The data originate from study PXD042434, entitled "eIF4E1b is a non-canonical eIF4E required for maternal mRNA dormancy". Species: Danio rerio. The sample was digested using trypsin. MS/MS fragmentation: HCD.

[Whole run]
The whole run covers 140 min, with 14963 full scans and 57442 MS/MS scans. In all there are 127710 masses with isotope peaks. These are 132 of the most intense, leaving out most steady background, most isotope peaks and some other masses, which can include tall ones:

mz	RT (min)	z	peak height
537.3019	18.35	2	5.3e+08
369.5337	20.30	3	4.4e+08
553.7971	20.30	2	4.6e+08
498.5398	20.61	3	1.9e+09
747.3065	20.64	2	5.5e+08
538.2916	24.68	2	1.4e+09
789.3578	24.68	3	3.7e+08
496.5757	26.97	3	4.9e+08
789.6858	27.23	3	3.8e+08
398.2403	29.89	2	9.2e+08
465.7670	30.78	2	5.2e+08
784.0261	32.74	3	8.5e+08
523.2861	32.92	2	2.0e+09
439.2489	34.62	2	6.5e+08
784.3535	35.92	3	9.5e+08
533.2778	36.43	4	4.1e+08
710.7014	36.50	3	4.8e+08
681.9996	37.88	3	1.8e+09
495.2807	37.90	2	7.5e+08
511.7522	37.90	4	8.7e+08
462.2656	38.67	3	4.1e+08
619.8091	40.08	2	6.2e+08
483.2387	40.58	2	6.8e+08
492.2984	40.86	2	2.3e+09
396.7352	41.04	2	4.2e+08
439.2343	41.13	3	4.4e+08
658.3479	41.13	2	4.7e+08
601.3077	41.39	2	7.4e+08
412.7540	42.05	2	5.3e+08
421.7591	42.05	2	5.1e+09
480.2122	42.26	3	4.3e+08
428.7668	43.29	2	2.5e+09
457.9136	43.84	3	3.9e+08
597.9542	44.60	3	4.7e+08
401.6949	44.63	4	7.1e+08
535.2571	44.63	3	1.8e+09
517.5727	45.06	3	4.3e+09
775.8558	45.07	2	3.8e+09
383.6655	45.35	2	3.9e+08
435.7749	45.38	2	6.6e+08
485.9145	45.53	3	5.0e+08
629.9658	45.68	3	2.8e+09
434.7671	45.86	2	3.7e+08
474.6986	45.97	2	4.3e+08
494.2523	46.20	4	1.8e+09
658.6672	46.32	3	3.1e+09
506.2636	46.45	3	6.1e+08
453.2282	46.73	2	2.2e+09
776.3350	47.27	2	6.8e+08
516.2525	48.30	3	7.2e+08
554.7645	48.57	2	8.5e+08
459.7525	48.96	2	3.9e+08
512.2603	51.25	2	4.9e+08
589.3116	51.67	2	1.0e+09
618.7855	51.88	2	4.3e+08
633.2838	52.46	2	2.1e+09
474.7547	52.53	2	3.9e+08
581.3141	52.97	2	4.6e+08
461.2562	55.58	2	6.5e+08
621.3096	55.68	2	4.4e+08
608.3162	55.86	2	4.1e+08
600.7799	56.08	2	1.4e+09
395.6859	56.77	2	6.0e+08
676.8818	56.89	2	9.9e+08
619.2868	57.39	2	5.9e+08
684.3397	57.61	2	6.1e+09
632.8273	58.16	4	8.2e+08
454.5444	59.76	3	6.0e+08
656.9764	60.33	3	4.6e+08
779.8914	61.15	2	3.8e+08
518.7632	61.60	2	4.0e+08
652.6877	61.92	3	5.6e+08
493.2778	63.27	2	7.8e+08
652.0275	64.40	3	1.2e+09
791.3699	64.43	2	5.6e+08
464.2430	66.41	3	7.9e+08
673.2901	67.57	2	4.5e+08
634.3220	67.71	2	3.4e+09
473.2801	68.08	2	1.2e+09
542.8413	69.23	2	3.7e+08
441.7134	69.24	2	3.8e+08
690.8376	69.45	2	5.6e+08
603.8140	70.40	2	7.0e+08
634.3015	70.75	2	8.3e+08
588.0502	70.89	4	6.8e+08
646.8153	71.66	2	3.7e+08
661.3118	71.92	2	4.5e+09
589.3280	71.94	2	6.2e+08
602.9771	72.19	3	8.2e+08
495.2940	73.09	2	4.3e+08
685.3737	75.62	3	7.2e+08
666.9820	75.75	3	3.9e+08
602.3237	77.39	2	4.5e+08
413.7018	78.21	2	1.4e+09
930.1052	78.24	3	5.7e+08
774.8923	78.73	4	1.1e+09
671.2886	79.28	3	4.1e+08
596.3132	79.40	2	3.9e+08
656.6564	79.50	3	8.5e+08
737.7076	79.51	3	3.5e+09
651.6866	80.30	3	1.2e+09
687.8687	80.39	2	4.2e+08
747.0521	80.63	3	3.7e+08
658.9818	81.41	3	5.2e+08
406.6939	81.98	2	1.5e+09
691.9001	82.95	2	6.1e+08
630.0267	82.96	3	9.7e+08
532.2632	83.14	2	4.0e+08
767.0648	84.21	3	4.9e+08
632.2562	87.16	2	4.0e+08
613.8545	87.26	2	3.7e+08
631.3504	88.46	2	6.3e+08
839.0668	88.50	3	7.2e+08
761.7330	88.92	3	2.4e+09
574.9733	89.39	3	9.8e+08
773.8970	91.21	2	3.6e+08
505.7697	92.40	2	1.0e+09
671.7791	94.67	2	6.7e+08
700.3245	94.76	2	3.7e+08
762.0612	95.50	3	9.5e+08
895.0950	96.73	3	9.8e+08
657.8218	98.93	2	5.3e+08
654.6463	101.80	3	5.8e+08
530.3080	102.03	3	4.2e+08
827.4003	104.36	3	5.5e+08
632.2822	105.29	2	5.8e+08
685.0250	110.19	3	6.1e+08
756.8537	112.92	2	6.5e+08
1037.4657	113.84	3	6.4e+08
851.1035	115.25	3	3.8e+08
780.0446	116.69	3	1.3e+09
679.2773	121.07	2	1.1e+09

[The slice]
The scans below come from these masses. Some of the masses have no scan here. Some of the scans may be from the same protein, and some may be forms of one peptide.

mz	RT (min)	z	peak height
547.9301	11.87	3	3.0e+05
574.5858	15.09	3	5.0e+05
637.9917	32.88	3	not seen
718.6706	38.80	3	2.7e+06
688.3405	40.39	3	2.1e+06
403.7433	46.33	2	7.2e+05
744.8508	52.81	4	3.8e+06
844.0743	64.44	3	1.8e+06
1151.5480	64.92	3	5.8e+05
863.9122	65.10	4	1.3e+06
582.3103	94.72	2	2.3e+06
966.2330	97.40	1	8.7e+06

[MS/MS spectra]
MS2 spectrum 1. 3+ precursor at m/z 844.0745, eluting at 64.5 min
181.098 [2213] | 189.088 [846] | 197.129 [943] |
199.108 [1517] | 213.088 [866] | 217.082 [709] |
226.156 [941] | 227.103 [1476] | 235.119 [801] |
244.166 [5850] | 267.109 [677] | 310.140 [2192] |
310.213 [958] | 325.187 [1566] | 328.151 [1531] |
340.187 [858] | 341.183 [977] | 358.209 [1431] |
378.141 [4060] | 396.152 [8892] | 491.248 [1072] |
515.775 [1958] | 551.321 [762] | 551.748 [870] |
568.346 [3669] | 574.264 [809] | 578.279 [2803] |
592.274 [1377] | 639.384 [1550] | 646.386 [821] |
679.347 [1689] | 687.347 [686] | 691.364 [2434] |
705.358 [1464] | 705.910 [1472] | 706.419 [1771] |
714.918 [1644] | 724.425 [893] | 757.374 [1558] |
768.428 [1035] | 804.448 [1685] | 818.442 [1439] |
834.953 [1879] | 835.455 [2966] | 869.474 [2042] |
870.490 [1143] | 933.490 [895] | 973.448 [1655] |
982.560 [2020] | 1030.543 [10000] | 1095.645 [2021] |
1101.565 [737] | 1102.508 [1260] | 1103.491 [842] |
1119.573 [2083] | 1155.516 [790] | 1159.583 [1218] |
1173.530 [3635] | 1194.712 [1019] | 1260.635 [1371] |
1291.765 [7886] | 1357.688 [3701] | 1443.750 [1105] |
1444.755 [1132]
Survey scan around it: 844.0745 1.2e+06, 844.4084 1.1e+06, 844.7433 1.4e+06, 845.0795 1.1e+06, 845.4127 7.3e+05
Interpreted peaks:
ion	m/z
y4	491.248
y5 +S	578.279
y6 +L	691.364
y7 +I	804.448
y8 +E	933.490
y9 +P	1030.543
y9++	515.775
y10 +E	1159.583
y11 +T	1260.635
y12 +P	1357.688
y12++	679.347
b2 +TS	189.088
b7	757.374
b9 +SE	973.448
b10++ +E	551.748
b11 +A	1173.530
b11-H2O	1155.516
PTE-H2O internal	310.140
PTE internal	328.151
PEI internal	340.187
DKP internal	341.183
Potential peptides:
  TSDKPDISEEAPTEPEILSSQEK (0.99)
Protein: A kinase (PRKA) anchor protein 12b (akap12b, A0A0R4IC31)

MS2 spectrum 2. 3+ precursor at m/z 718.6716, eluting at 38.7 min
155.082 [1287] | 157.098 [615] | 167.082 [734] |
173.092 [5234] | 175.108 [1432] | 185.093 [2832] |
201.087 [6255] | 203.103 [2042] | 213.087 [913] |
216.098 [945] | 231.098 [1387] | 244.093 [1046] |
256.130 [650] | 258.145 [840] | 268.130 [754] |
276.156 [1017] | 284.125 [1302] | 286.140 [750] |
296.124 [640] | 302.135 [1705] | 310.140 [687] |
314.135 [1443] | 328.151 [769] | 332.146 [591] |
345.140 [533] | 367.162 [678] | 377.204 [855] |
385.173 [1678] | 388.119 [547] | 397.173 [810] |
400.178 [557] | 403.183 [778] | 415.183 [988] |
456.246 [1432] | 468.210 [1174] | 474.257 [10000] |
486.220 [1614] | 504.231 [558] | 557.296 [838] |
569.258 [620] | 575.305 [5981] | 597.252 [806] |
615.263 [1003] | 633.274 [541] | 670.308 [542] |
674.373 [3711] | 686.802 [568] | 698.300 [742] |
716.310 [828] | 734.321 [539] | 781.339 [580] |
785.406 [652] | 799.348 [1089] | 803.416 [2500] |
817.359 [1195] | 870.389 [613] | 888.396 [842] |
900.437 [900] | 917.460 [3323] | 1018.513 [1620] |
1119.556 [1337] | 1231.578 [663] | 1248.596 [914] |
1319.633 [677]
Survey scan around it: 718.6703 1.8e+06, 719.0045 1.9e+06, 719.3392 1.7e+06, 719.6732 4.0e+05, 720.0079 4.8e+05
Interpreted peaks:
ion	m/z
y2 +EK	276.156
y3 +T	377.204
y4 +P	474.257
y5 +T	575.305
y6 +V	674.373
y7 +E	803.416
y8 +N	917.460
y9 +T	1018.513
y10 +T	1119.556
y11 +E	1248.596
y12 +A	1319.633
b2 +AE	201.087
b3 +T	302.135
b4 +T	403.183
b5 +T	504.231
b6 +E	633.274
b7 +T	734.321
y2-H2O	258.145
y4-H2O	456.246
y5-H2O	557.296
y7-H2O	785.406
y8-NH3	900.437
y11-NH3	1231.578
b3-H2O	284.125
b4-H2O	385.173
b5-H2O	486.220
b6-H2O	615.263
b7-H2O	716.310
b8-H2O	817.359
b9-H2O	888.396
a2	173.092
TT-CO internal	175.108
TT-H2O internal	185.093
TT internal	203.103
ET-H2O internal	213.087
TN internal	216.098
ET internal	231.098
NE internal	244.093
PTE-H2O internal	310.140
ETT-H2O internal	314.135
PTE internal	328.151
ETT internal	332.146
TNE internal	345.140
Potential peptides:
  AETTTETTAETTNEVTPTEK (0.99)
Protein: A kinase (PRKA) anchor protein 12b (akap12b, A0A0R4IC31)

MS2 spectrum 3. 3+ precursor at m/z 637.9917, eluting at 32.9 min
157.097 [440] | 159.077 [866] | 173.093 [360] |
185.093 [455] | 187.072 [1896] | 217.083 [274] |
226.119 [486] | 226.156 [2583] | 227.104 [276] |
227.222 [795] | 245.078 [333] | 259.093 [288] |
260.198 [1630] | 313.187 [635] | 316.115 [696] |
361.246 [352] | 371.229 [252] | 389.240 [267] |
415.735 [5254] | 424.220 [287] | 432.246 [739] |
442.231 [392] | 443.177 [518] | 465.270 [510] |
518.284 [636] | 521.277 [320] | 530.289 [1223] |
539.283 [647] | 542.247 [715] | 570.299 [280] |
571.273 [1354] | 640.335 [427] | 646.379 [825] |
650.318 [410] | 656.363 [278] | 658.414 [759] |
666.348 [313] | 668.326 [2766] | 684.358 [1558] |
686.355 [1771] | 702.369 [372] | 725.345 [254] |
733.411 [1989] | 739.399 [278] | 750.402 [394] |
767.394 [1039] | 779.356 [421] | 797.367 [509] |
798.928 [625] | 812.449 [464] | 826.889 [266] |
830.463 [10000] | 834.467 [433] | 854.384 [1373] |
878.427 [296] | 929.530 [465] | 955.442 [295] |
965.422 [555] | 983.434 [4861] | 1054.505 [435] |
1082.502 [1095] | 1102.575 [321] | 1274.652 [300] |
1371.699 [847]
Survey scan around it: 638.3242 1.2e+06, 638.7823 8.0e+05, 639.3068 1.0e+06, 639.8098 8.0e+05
Interpreted peaks:
ion	m/z
y2 +LK	260.198
y3 +E	389.240
y4 +E	518.284
y5 +K	646.379
y6 +S	733.411
y7 +P	830.463
y7++	415.735
y8 +V	929.530
y8++	465.270
y11 +SEE	1274.652
y12 +P	1371.699
y12++	686.355
y13++ +K	750.402
y14++ +P	798.928
b2 +AD	187.072
b3 +E	316.115
b7	725.345
b8 +E	854.384
b9 +E	983.434
b10 +V	1082.502
b15++	826.889
y3-H2O	371.229
y7-H2O	812.449
y9-NH3++	521.277
b9-H2O	965.422
a2	159.077
a9	955.442
a10	1054.505
PS-CO internal	157.097
PS internal	185.093
SE internal	217.083
PK internal	226.156
EP internal	227.104
DE internal	245.078
EE internal	259.093
KPS internal	313.187
KPSE internal	442.231
PSEE internal	443.177
PKPSE internal	539.283
PSEEV internal	542.247
PSKEE internal	571.273
PKPSEE internal	668.326
PSKEEL internal	684.358
Potential peptides:
  ADEPKPSEEVPSKEELK (0.99)
Protein: A kinase (PRKA) anchor protein 12b (akap12b, A0A0R4IC31)

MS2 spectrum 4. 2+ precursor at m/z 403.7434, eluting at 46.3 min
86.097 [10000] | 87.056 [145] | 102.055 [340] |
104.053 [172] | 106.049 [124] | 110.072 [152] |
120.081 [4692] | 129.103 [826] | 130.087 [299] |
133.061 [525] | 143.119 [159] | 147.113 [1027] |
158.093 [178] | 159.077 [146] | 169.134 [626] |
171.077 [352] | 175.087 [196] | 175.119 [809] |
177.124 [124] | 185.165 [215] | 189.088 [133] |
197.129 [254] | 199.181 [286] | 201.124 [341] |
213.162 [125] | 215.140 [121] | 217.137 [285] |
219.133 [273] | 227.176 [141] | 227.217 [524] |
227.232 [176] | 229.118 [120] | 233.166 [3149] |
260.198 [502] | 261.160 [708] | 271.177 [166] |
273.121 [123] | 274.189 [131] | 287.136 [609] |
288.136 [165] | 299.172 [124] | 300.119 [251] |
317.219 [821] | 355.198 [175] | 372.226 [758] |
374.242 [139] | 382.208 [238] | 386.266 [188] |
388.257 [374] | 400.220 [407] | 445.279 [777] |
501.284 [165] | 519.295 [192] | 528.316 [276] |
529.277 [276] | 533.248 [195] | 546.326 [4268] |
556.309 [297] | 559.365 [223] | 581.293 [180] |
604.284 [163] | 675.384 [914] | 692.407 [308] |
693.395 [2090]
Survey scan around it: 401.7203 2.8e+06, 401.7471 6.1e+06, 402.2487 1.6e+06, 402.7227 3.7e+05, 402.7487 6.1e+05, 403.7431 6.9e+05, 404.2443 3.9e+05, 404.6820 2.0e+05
Interpreted peaks:
ion	m/z
y1 +K	147.113
y2 +L	260.198
y3 +G	317.219
y4 +A	388.257
y5 +G	445.279
y6 +T	546.326
y7 +F	693.395
b2 +LF	261.160
y1-H2O	129.103
y1-NH3	130.087
y6-H2O	528.316
y7-H2O	675.384
b6-H2O	529.277
a2	233.166
TG internal	159.077
TGAG internal	287.136
GAGL internal	299.172
imm. L/I	86.097
imm. F	120.081
Potential peptides:
  LFTGAGLK (0.99)
Protein: A kinase (PRKA) anchor protein 12b (akap12b, A0A0R4IC31)

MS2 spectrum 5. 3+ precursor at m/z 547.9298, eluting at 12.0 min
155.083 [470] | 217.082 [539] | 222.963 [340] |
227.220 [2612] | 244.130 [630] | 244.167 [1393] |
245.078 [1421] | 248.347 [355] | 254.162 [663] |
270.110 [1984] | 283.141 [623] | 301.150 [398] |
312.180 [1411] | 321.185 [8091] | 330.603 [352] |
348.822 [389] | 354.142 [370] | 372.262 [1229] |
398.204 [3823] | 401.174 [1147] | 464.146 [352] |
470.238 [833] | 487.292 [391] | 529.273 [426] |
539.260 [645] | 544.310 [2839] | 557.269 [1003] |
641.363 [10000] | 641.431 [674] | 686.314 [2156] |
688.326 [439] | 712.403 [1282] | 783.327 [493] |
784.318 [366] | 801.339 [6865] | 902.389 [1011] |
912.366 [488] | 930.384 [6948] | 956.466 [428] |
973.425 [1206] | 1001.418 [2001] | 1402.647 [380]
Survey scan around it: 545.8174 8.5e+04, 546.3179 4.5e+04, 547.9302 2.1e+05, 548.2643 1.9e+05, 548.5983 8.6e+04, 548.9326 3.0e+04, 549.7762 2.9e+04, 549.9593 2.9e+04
Interpreted peaks:
ion	m/z
y2 +PK	244.167
y3 +K	372.262
y4 +D	487.292
y5 +G	544.310
y6 +P	641.363
y6++	321.185
y7 +A	712.403
y9 +DE	956.466
b2 +RP	254.162
b4 +SE	470.238
b5 +S	557.269
b6 +E	686.314
b7 +D	801.339
b7++	401.174
b8 +E	930.384
b9 +A	1001.418
y6-H2O++	312.180
b5-H2O	539.260
b7-H2O	783.327
b7-NH3	784.318
b8-H2O	912.366
a5	529.273
a8	902.389
a9	973.425
PG internal	155.083
SE internal	217.082
DK internal	244.130
ED internal	245.078
PGD internal	270.110
GDK internal	301.150
PGDK internal	398.204
Potential peptides:
  RPSESEDEAPGDKPK (0.99)
Protein: A kinase (PRKA) anchor protein 12b (akap12b, A0A0R4IC31)

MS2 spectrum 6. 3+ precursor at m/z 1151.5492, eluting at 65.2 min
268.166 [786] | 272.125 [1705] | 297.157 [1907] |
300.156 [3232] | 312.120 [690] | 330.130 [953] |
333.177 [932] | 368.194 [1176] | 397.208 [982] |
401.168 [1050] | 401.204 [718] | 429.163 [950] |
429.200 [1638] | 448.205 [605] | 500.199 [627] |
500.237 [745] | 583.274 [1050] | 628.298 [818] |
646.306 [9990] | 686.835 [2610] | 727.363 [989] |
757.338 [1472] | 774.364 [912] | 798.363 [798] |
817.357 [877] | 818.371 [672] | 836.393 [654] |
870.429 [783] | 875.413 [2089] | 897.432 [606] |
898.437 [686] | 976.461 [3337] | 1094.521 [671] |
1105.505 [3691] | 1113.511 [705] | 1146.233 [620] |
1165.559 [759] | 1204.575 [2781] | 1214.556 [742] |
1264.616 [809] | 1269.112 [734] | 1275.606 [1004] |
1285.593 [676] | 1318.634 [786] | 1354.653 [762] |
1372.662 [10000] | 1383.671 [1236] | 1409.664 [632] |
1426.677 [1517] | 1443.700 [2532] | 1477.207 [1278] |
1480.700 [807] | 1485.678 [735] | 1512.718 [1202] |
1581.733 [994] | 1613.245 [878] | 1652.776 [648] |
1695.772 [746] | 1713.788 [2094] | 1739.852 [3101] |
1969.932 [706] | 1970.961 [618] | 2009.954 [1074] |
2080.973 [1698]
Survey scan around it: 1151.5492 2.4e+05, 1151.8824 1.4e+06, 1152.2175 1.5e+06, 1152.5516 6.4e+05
Interpreted peaks:
ion	m/z
y3 +DAK	333.177
y4 +D	448.205
y6 +PT	646.306
y7 +Q	774.364
y8 +T	875.413
y9 +T	976.461
y10 +E	1105.505
y11 +V	1204.575
y12 +A	1275.606
y13 +P	1372.662
y13++	686.835
y14 +A	1443.700
y17 +PAQ	1739.852
y17++	870.429
y19 +TE	1969.932
y24++	1269.112
y25++ +V	1318.634
y27++ +SE	1426.677
y28++ +T	1477.207
y29++ +A	1512.718
b3 +VEA	300.156
b4 +E	429.200
b5 +A	500.237
b8 +TSE	817.357
b16	1713.788
b20	2080.973
y6-H2O	628.298
y7-NH3	757.338
y13-H2O	1354.653
b6-H2O	583.274
b16-H2O	1695.772
b23-H2O++	1165.559
a4	401.204
PAV internal	268.166
AEA internal	272.125
PAQ internal	297.157
EAE-H2O internal	312.120
EAE internal	330.130
PAQA internal	368.194
PAVE internal	397.208
EAEA internal	401.168
PTDD internal	429.163
PTDDA internal	500.199
Potential peptides:
  VEAEATSEVETVTHTEPAQAPAVETTQPTDDAK (0.99)
Protein: A kinase (PRKA) anchor protein 12b (akap12b, A0A0R4IC31)

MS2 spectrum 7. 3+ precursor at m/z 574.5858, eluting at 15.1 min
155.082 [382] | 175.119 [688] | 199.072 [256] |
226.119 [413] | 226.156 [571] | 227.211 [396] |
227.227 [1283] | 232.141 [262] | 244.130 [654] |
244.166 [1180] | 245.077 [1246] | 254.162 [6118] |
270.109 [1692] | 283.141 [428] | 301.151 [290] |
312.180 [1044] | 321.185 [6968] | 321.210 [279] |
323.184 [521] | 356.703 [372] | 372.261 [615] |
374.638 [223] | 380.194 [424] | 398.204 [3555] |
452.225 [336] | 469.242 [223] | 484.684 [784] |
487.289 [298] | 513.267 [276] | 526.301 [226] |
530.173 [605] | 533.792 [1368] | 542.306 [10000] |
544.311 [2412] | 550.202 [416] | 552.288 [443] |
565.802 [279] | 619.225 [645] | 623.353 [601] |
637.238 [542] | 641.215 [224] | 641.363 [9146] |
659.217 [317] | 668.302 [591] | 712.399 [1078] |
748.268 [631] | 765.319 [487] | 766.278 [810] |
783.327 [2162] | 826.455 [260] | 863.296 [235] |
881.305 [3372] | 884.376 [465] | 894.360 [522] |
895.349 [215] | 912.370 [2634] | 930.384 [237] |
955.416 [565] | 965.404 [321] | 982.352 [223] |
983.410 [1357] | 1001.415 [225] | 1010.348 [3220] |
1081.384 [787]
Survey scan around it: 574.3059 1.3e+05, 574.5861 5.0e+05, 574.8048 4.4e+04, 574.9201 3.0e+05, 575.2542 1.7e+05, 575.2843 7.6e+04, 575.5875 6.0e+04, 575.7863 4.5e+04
Against scan 5, this peptide measures about 79.97 Da heavier. Shared peaks include scan 5's b2, y2, y3, y4, y5, y6, y6++ and y7. Moved by the same mass: that scan's b4 to 550.202, b5 to 637.238, b6 to 766.278, b7 to 881.305, b8 to 1010.348.
Interpreted peaks:
ion	m/z
y2 +PK	244.166
y3 +K	372.261
y4 +D	487.289
y5 +G	544.311
y6 +P	641.363
y6++	321.185
y7 +A	712.399
y7++	356.703
y14++	783.327
b2 +RP	254.162
b4 +S(ph)E	550.202
b5 +S	637.238
b6 +E	766.278
b7 +D	881.305
b8 +E	1010.348
b9 +A	1081.384
y2-H2O	226.156
y5-H2O	526.301
y6-H2O	623.353
y6-H2O++	312.180
b3-H3PO4	323.184
b4-H3PO4	452.225
b5-H2O	619.225
b6-H3PO4	668.302
b6-H2O	748.268
b6-H2O++	374.638
b7-H2O	863.296
b8-H3PO4	912.370
b9-H3PO4	983.410
a8	982.352
PG internal	155.082
APG internal	226.119
DK internal	244.130
ED internal	245.077
PGD internal	270.109
GDK internal	301.151
PGDK internal	398.204
Potential peptides:
  RPS(ph)ESEDEAPGDKPK (0.98)
Protein: A kinase (PRKA) anchor protein 12b (akap12b, A0A0R4IC31)

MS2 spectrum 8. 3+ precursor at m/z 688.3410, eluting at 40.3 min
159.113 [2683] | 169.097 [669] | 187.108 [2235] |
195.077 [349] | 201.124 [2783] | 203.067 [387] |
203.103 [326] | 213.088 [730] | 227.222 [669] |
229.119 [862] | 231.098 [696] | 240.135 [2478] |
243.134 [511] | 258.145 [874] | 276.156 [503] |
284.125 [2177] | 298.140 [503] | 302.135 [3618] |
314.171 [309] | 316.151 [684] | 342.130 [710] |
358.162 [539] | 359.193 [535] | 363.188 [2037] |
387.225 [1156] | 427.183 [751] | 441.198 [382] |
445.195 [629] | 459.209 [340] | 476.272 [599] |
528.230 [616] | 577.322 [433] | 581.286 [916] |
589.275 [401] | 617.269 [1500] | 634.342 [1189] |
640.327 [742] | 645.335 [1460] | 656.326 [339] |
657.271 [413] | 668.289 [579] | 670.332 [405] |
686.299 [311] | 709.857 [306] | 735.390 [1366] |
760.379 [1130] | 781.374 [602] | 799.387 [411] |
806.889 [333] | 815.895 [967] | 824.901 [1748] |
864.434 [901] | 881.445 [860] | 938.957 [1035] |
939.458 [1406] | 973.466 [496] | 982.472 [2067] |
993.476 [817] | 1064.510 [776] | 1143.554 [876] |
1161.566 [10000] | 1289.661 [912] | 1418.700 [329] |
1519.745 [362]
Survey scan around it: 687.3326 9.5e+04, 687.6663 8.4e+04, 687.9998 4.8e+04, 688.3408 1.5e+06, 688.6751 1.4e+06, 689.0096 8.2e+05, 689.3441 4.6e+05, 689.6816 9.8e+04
Interpreted peaks:
ion	m/z
y2 +EK	276.156
y3 +S	363.188
y4 +I	476.272
y5 +T	577.322
y6 +G	634.342
y7 +T	735.390
y8 +E	864.434
y9 +E	993.476
y10 +A	1064.510
y11 +P	1161.566
y11++	581.286
y12 +K	1289.661
y12++	645.335
y13 +E	1418.700
y13++	709.857
y14 +T	1519.745
y14++	760.379
y15++ +E	824.901
y16++ +I	881.445
y17++ +D	938.957
y18++ +S	982.472
b2 +VS	187.108
b3 +D	302.135
y2-H2O	258.145
y7-H2O++	359.193
y11-H2O	1143.554
y15-H2O++	815.895
y18-H2O++	973.466
b2-H2O	169.097
b3-H2O	284.125
a2	159.113
IS internal	201.124
SD internal	203.067
ET-CO internal	203.103
ET-H2O internal	213.088
DI internal	229.119
ET internal	231.098
IE internal	243.134
PAE internal	298.140
SDI internal	316.151
DIE internal	358.162
PAEE internal	427.183
SDIE internal	445.195
DIET internal	459.209
PAEET internal	528.230
y17++ M+1	939.458
Potential peptides:
  VSDIETEKPAEETGTISEK (0.99)
Protein: A kinase (PRKA) anchor protein 12b (akap12b, A0A0R4IC31)

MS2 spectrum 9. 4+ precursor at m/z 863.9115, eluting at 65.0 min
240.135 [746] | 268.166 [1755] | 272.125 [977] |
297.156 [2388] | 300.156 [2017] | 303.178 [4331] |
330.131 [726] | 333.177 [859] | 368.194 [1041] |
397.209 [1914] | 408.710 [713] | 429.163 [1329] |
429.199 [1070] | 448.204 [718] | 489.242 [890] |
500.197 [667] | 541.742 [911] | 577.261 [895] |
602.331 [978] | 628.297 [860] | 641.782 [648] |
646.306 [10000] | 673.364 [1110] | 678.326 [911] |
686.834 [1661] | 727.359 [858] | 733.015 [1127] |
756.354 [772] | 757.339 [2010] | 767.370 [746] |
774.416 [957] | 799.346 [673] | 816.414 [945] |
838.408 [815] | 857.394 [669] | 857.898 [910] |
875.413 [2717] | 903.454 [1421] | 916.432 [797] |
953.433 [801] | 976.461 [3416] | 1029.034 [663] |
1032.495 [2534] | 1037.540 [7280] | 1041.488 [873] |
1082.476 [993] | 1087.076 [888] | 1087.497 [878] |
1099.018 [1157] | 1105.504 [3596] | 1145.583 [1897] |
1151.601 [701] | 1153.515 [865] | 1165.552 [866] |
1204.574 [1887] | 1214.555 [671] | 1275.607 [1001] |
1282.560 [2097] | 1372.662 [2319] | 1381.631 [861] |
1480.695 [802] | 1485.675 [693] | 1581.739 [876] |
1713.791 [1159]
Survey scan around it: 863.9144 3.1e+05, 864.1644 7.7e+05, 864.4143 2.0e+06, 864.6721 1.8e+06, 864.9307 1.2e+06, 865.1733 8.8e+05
The same neutral mass as scan 6, in a different charge state and at about the same time. Recurring here: scan 6's y6, y8, y9, y10, y11, y12, y13 and y13++.
Interpreted peaks:
ion	m/z
y3 +DAK	333.177
y4 +D	448.204
y6 +PT	646.306
y8 +TQ	875.413
y9 +T	976.461
y10 +E	1105.504
y11 +V	1204.574
y12 +A	1275.607
y13 +P	1372.662
y13++	686.834
b3 +VEA	300.156
b4 +E	429.199
b9	916.432
b16	1713.791
b16++	857.394
y6-H2O	628.297
y7-H2O	756.354
y7-NH3	757.339
y10-H2O	1087.497
y13-NH3++	678.326
b8-H2O	799.346
APA internal	240.135
PAV internal	268.166
AEA internal	272.125
PAQ internal	297.156
EAE internal	330.131
PAQA internal	368.194
PAVE internal	397.209
PTDD internal	429.163
PTDDA internal	500.197
b16++ M+1	857.898
Potential peptides:
  VEAEATSEVETVTHTEPAQAPAVETTQPTDDAK (0.90)
Protein: A kinase (PRKA) anchor protein 12b (akap12b, A0A0R4IC31)

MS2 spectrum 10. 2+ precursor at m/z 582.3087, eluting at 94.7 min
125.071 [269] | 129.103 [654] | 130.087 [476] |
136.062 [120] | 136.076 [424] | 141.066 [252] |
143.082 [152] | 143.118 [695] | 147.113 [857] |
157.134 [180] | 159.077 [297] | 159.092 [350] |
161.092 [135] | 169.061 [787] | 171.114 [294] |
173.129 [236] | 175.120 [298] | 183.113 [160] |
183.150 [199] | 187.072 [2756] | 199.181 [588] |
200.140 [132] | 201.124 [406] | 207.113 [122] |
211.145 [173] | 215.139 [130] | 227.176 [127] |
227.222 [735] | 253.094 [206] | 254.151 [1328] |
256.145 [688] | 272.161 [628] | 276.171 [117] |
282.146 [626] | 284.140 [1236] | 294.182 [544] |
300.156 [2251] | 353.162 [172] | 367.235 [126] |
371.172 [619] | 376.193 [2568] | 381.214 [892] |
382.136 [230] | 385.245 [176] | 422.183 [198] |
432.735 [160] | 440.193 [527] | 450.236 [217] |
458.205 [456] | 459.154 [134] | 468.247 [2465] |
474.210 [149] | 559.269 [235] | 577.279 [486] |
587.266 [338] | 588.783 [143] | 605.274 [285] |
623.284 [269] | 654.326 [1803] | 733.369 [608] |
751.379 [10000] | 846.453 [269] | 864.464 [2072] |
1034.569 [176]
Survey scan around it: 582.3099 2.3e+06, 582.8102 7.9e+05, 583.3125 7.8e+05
Interpreted peaks:
ion	m/z
y1 +K	147.113
y2 +F	294.182
y3 +S	381.214
y4 +S	468.247
y5 +W	654.326
y6 +P	751.379
y6++	376.193
y7 +L	864.464
y7++	432.735
y9 +GI	1034.569
b2 +EG	187.072
b3 +I	300.156
y1-H2O	129.103
y1-NH3	130.087
y2-H2O	276.171
y4-H2O	450.236
y6-H2O	733.369
y7-H2O	846.453
b2-H2O	169.061
b3-H2O	282.146
a2	159.077
a3	272.161
GI-CO internal	143.118
GI internal	171.114
LP-CO internal	183.150
IL-CO internal	199.181
LP internal	211.145
IL internal	227.176
PW-CO internal	256.145
PW internal	284.140
PWS-H2O internal	353.162
PWS internal	371.172
PWSS internal	458.205
PWSSF internal	605.274
imm. W	159.092
Potential peptides:
  EGILPWSSFK (0.99)
Protein: A kinase (PRKA) anchor protein 12b (akap12b, A0A0R4IC31)

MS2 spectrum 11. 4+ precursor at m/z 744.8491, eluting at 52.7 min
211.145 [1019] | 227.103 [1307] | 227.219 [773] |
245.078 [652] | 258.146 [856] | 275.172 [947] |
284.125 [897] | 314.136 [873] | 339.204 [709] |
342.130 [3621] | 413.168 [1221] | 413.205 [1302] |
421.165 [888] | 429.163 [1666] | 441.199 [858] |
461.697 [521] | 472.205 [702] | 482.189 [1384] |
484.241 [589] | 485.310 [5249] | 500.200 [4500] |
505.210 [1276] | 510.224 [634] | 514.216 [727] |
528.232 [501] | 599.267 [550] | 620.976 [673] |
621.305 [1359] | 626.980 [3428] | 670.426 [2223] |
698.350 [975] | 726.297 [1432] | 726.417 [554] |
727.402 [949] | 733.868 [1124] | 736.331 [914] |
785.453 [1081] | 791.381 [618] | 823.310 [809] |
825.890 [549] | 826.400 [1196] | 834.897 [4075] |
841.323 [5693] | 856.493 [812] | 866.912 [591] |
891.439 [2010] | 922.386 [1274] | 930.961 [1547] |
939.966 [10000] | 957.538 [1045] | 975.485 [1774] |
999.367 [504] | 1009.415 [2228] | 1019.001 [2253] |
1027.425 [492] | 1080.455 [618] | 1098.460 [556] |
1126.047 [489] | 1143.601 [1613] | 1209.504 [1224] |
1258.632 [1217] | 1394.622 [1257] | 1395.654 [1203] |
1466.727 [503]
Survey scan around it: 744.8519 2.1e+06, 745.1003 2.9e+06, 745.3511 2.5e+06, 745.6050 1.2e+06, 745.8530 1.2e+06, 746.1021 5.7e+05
Interpreted peaks:
ion	m/z
y2 +QK	275.172
y4 +PL	485.310
y6 +GK	670.426
y7 +D	785.453
y8 +A	856.493
y9 +T	957.538
y11 +GE	1143.601
y12 +D	1258.632
y13++ +H	698.350
y14 +A	1466.727
y14++	733.868
y15++ +D	791.381
y16++ +S	834.897
y17++ +L	891.439
y18++ +P	939.966
y18+++	626.980
y19++ +A	975.485
y20++ +S	1019.001
y22++ +DV	1126.047
y24+++ +PE	826.400
b3 +SPE	314.136
b4 +D	429.163
b5 +A	500.200
b7 +PE	726.297
b8 +D	841.323
b10 +VS	1027.425
b11 +A	1098.460
y2-NH3	258.146
y12-NH3++	621.305
y16-H2O++	825.890
y18-H2O++	930.961
b5-H2O	482.189
b8-H2O	823.310
b9-H2O	922.386
b10-H2O	1009.415
b11-H2O	1080.455
a5	472.205
PL internal	211.145
PE internal	227.103
ED internal	245.078
DAP internal	284.125
PLQ internal	339.204
PED internal	342.130
PEDA internal	413.168
PLSD internal	413.205
PEDV internal	441.199
PLSDA internal	484.241
PEDAP internal	510.224
PEDVS internal	528.232
PEDVSA internal	599.267
Potential peptides:
  SPEDAPEDVSAPLSDAHDGETADGKPLQK (0.98)
Protein: A kinase (PRKA) anchor protein 12b (akap12b, A0A0R4IC31)

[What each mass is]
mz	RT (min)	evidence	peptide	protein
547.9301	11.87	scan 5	RPSESEDEAPGDKPK	akap12b
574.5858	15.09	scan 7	RPS(ph)ESEDEAPGDKPK	akap12b
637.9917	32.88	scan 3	ADEPKPSEEVPSKEELK	akap12b
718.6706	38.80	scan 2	AETTTETTAETTNEVTPTEK	akap12b
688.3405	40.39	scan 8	VSDIETEKPAEETGTISEK	akap12b
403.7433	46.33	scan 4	LFTGAGLK	akap12b
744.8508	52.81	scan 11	SPEDAPEDVSAPLSDAHDGETADGKPLQK	akap12b
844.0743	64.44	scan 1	TSDKPDISEEAPTEPEILSSQEK	akap12b
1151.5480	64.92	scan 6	VEAEATSEVETVTHTEPAQAPAVETTQPTDDAK	akap12b
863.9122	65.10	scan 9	VEAEATSEVETVTHTEPAQAPAVETTQPTDDAK	akap12b
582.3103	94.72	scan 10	EGILPWSSFK	akap12b
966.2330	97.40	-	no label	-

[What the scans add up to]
- Scans 1, 2, 3, 4, 5, 6, 7, 8, 9, 10 and 11: 9 peptides of A kinase (PRKA) anchor protein 12b (akap12b, A0A0R4IC31). These scans cover residues 13-41, 227-245, 346-365, 373-428, 439-446, 528-537, 548-562 and 578-594 of its 1596 residues.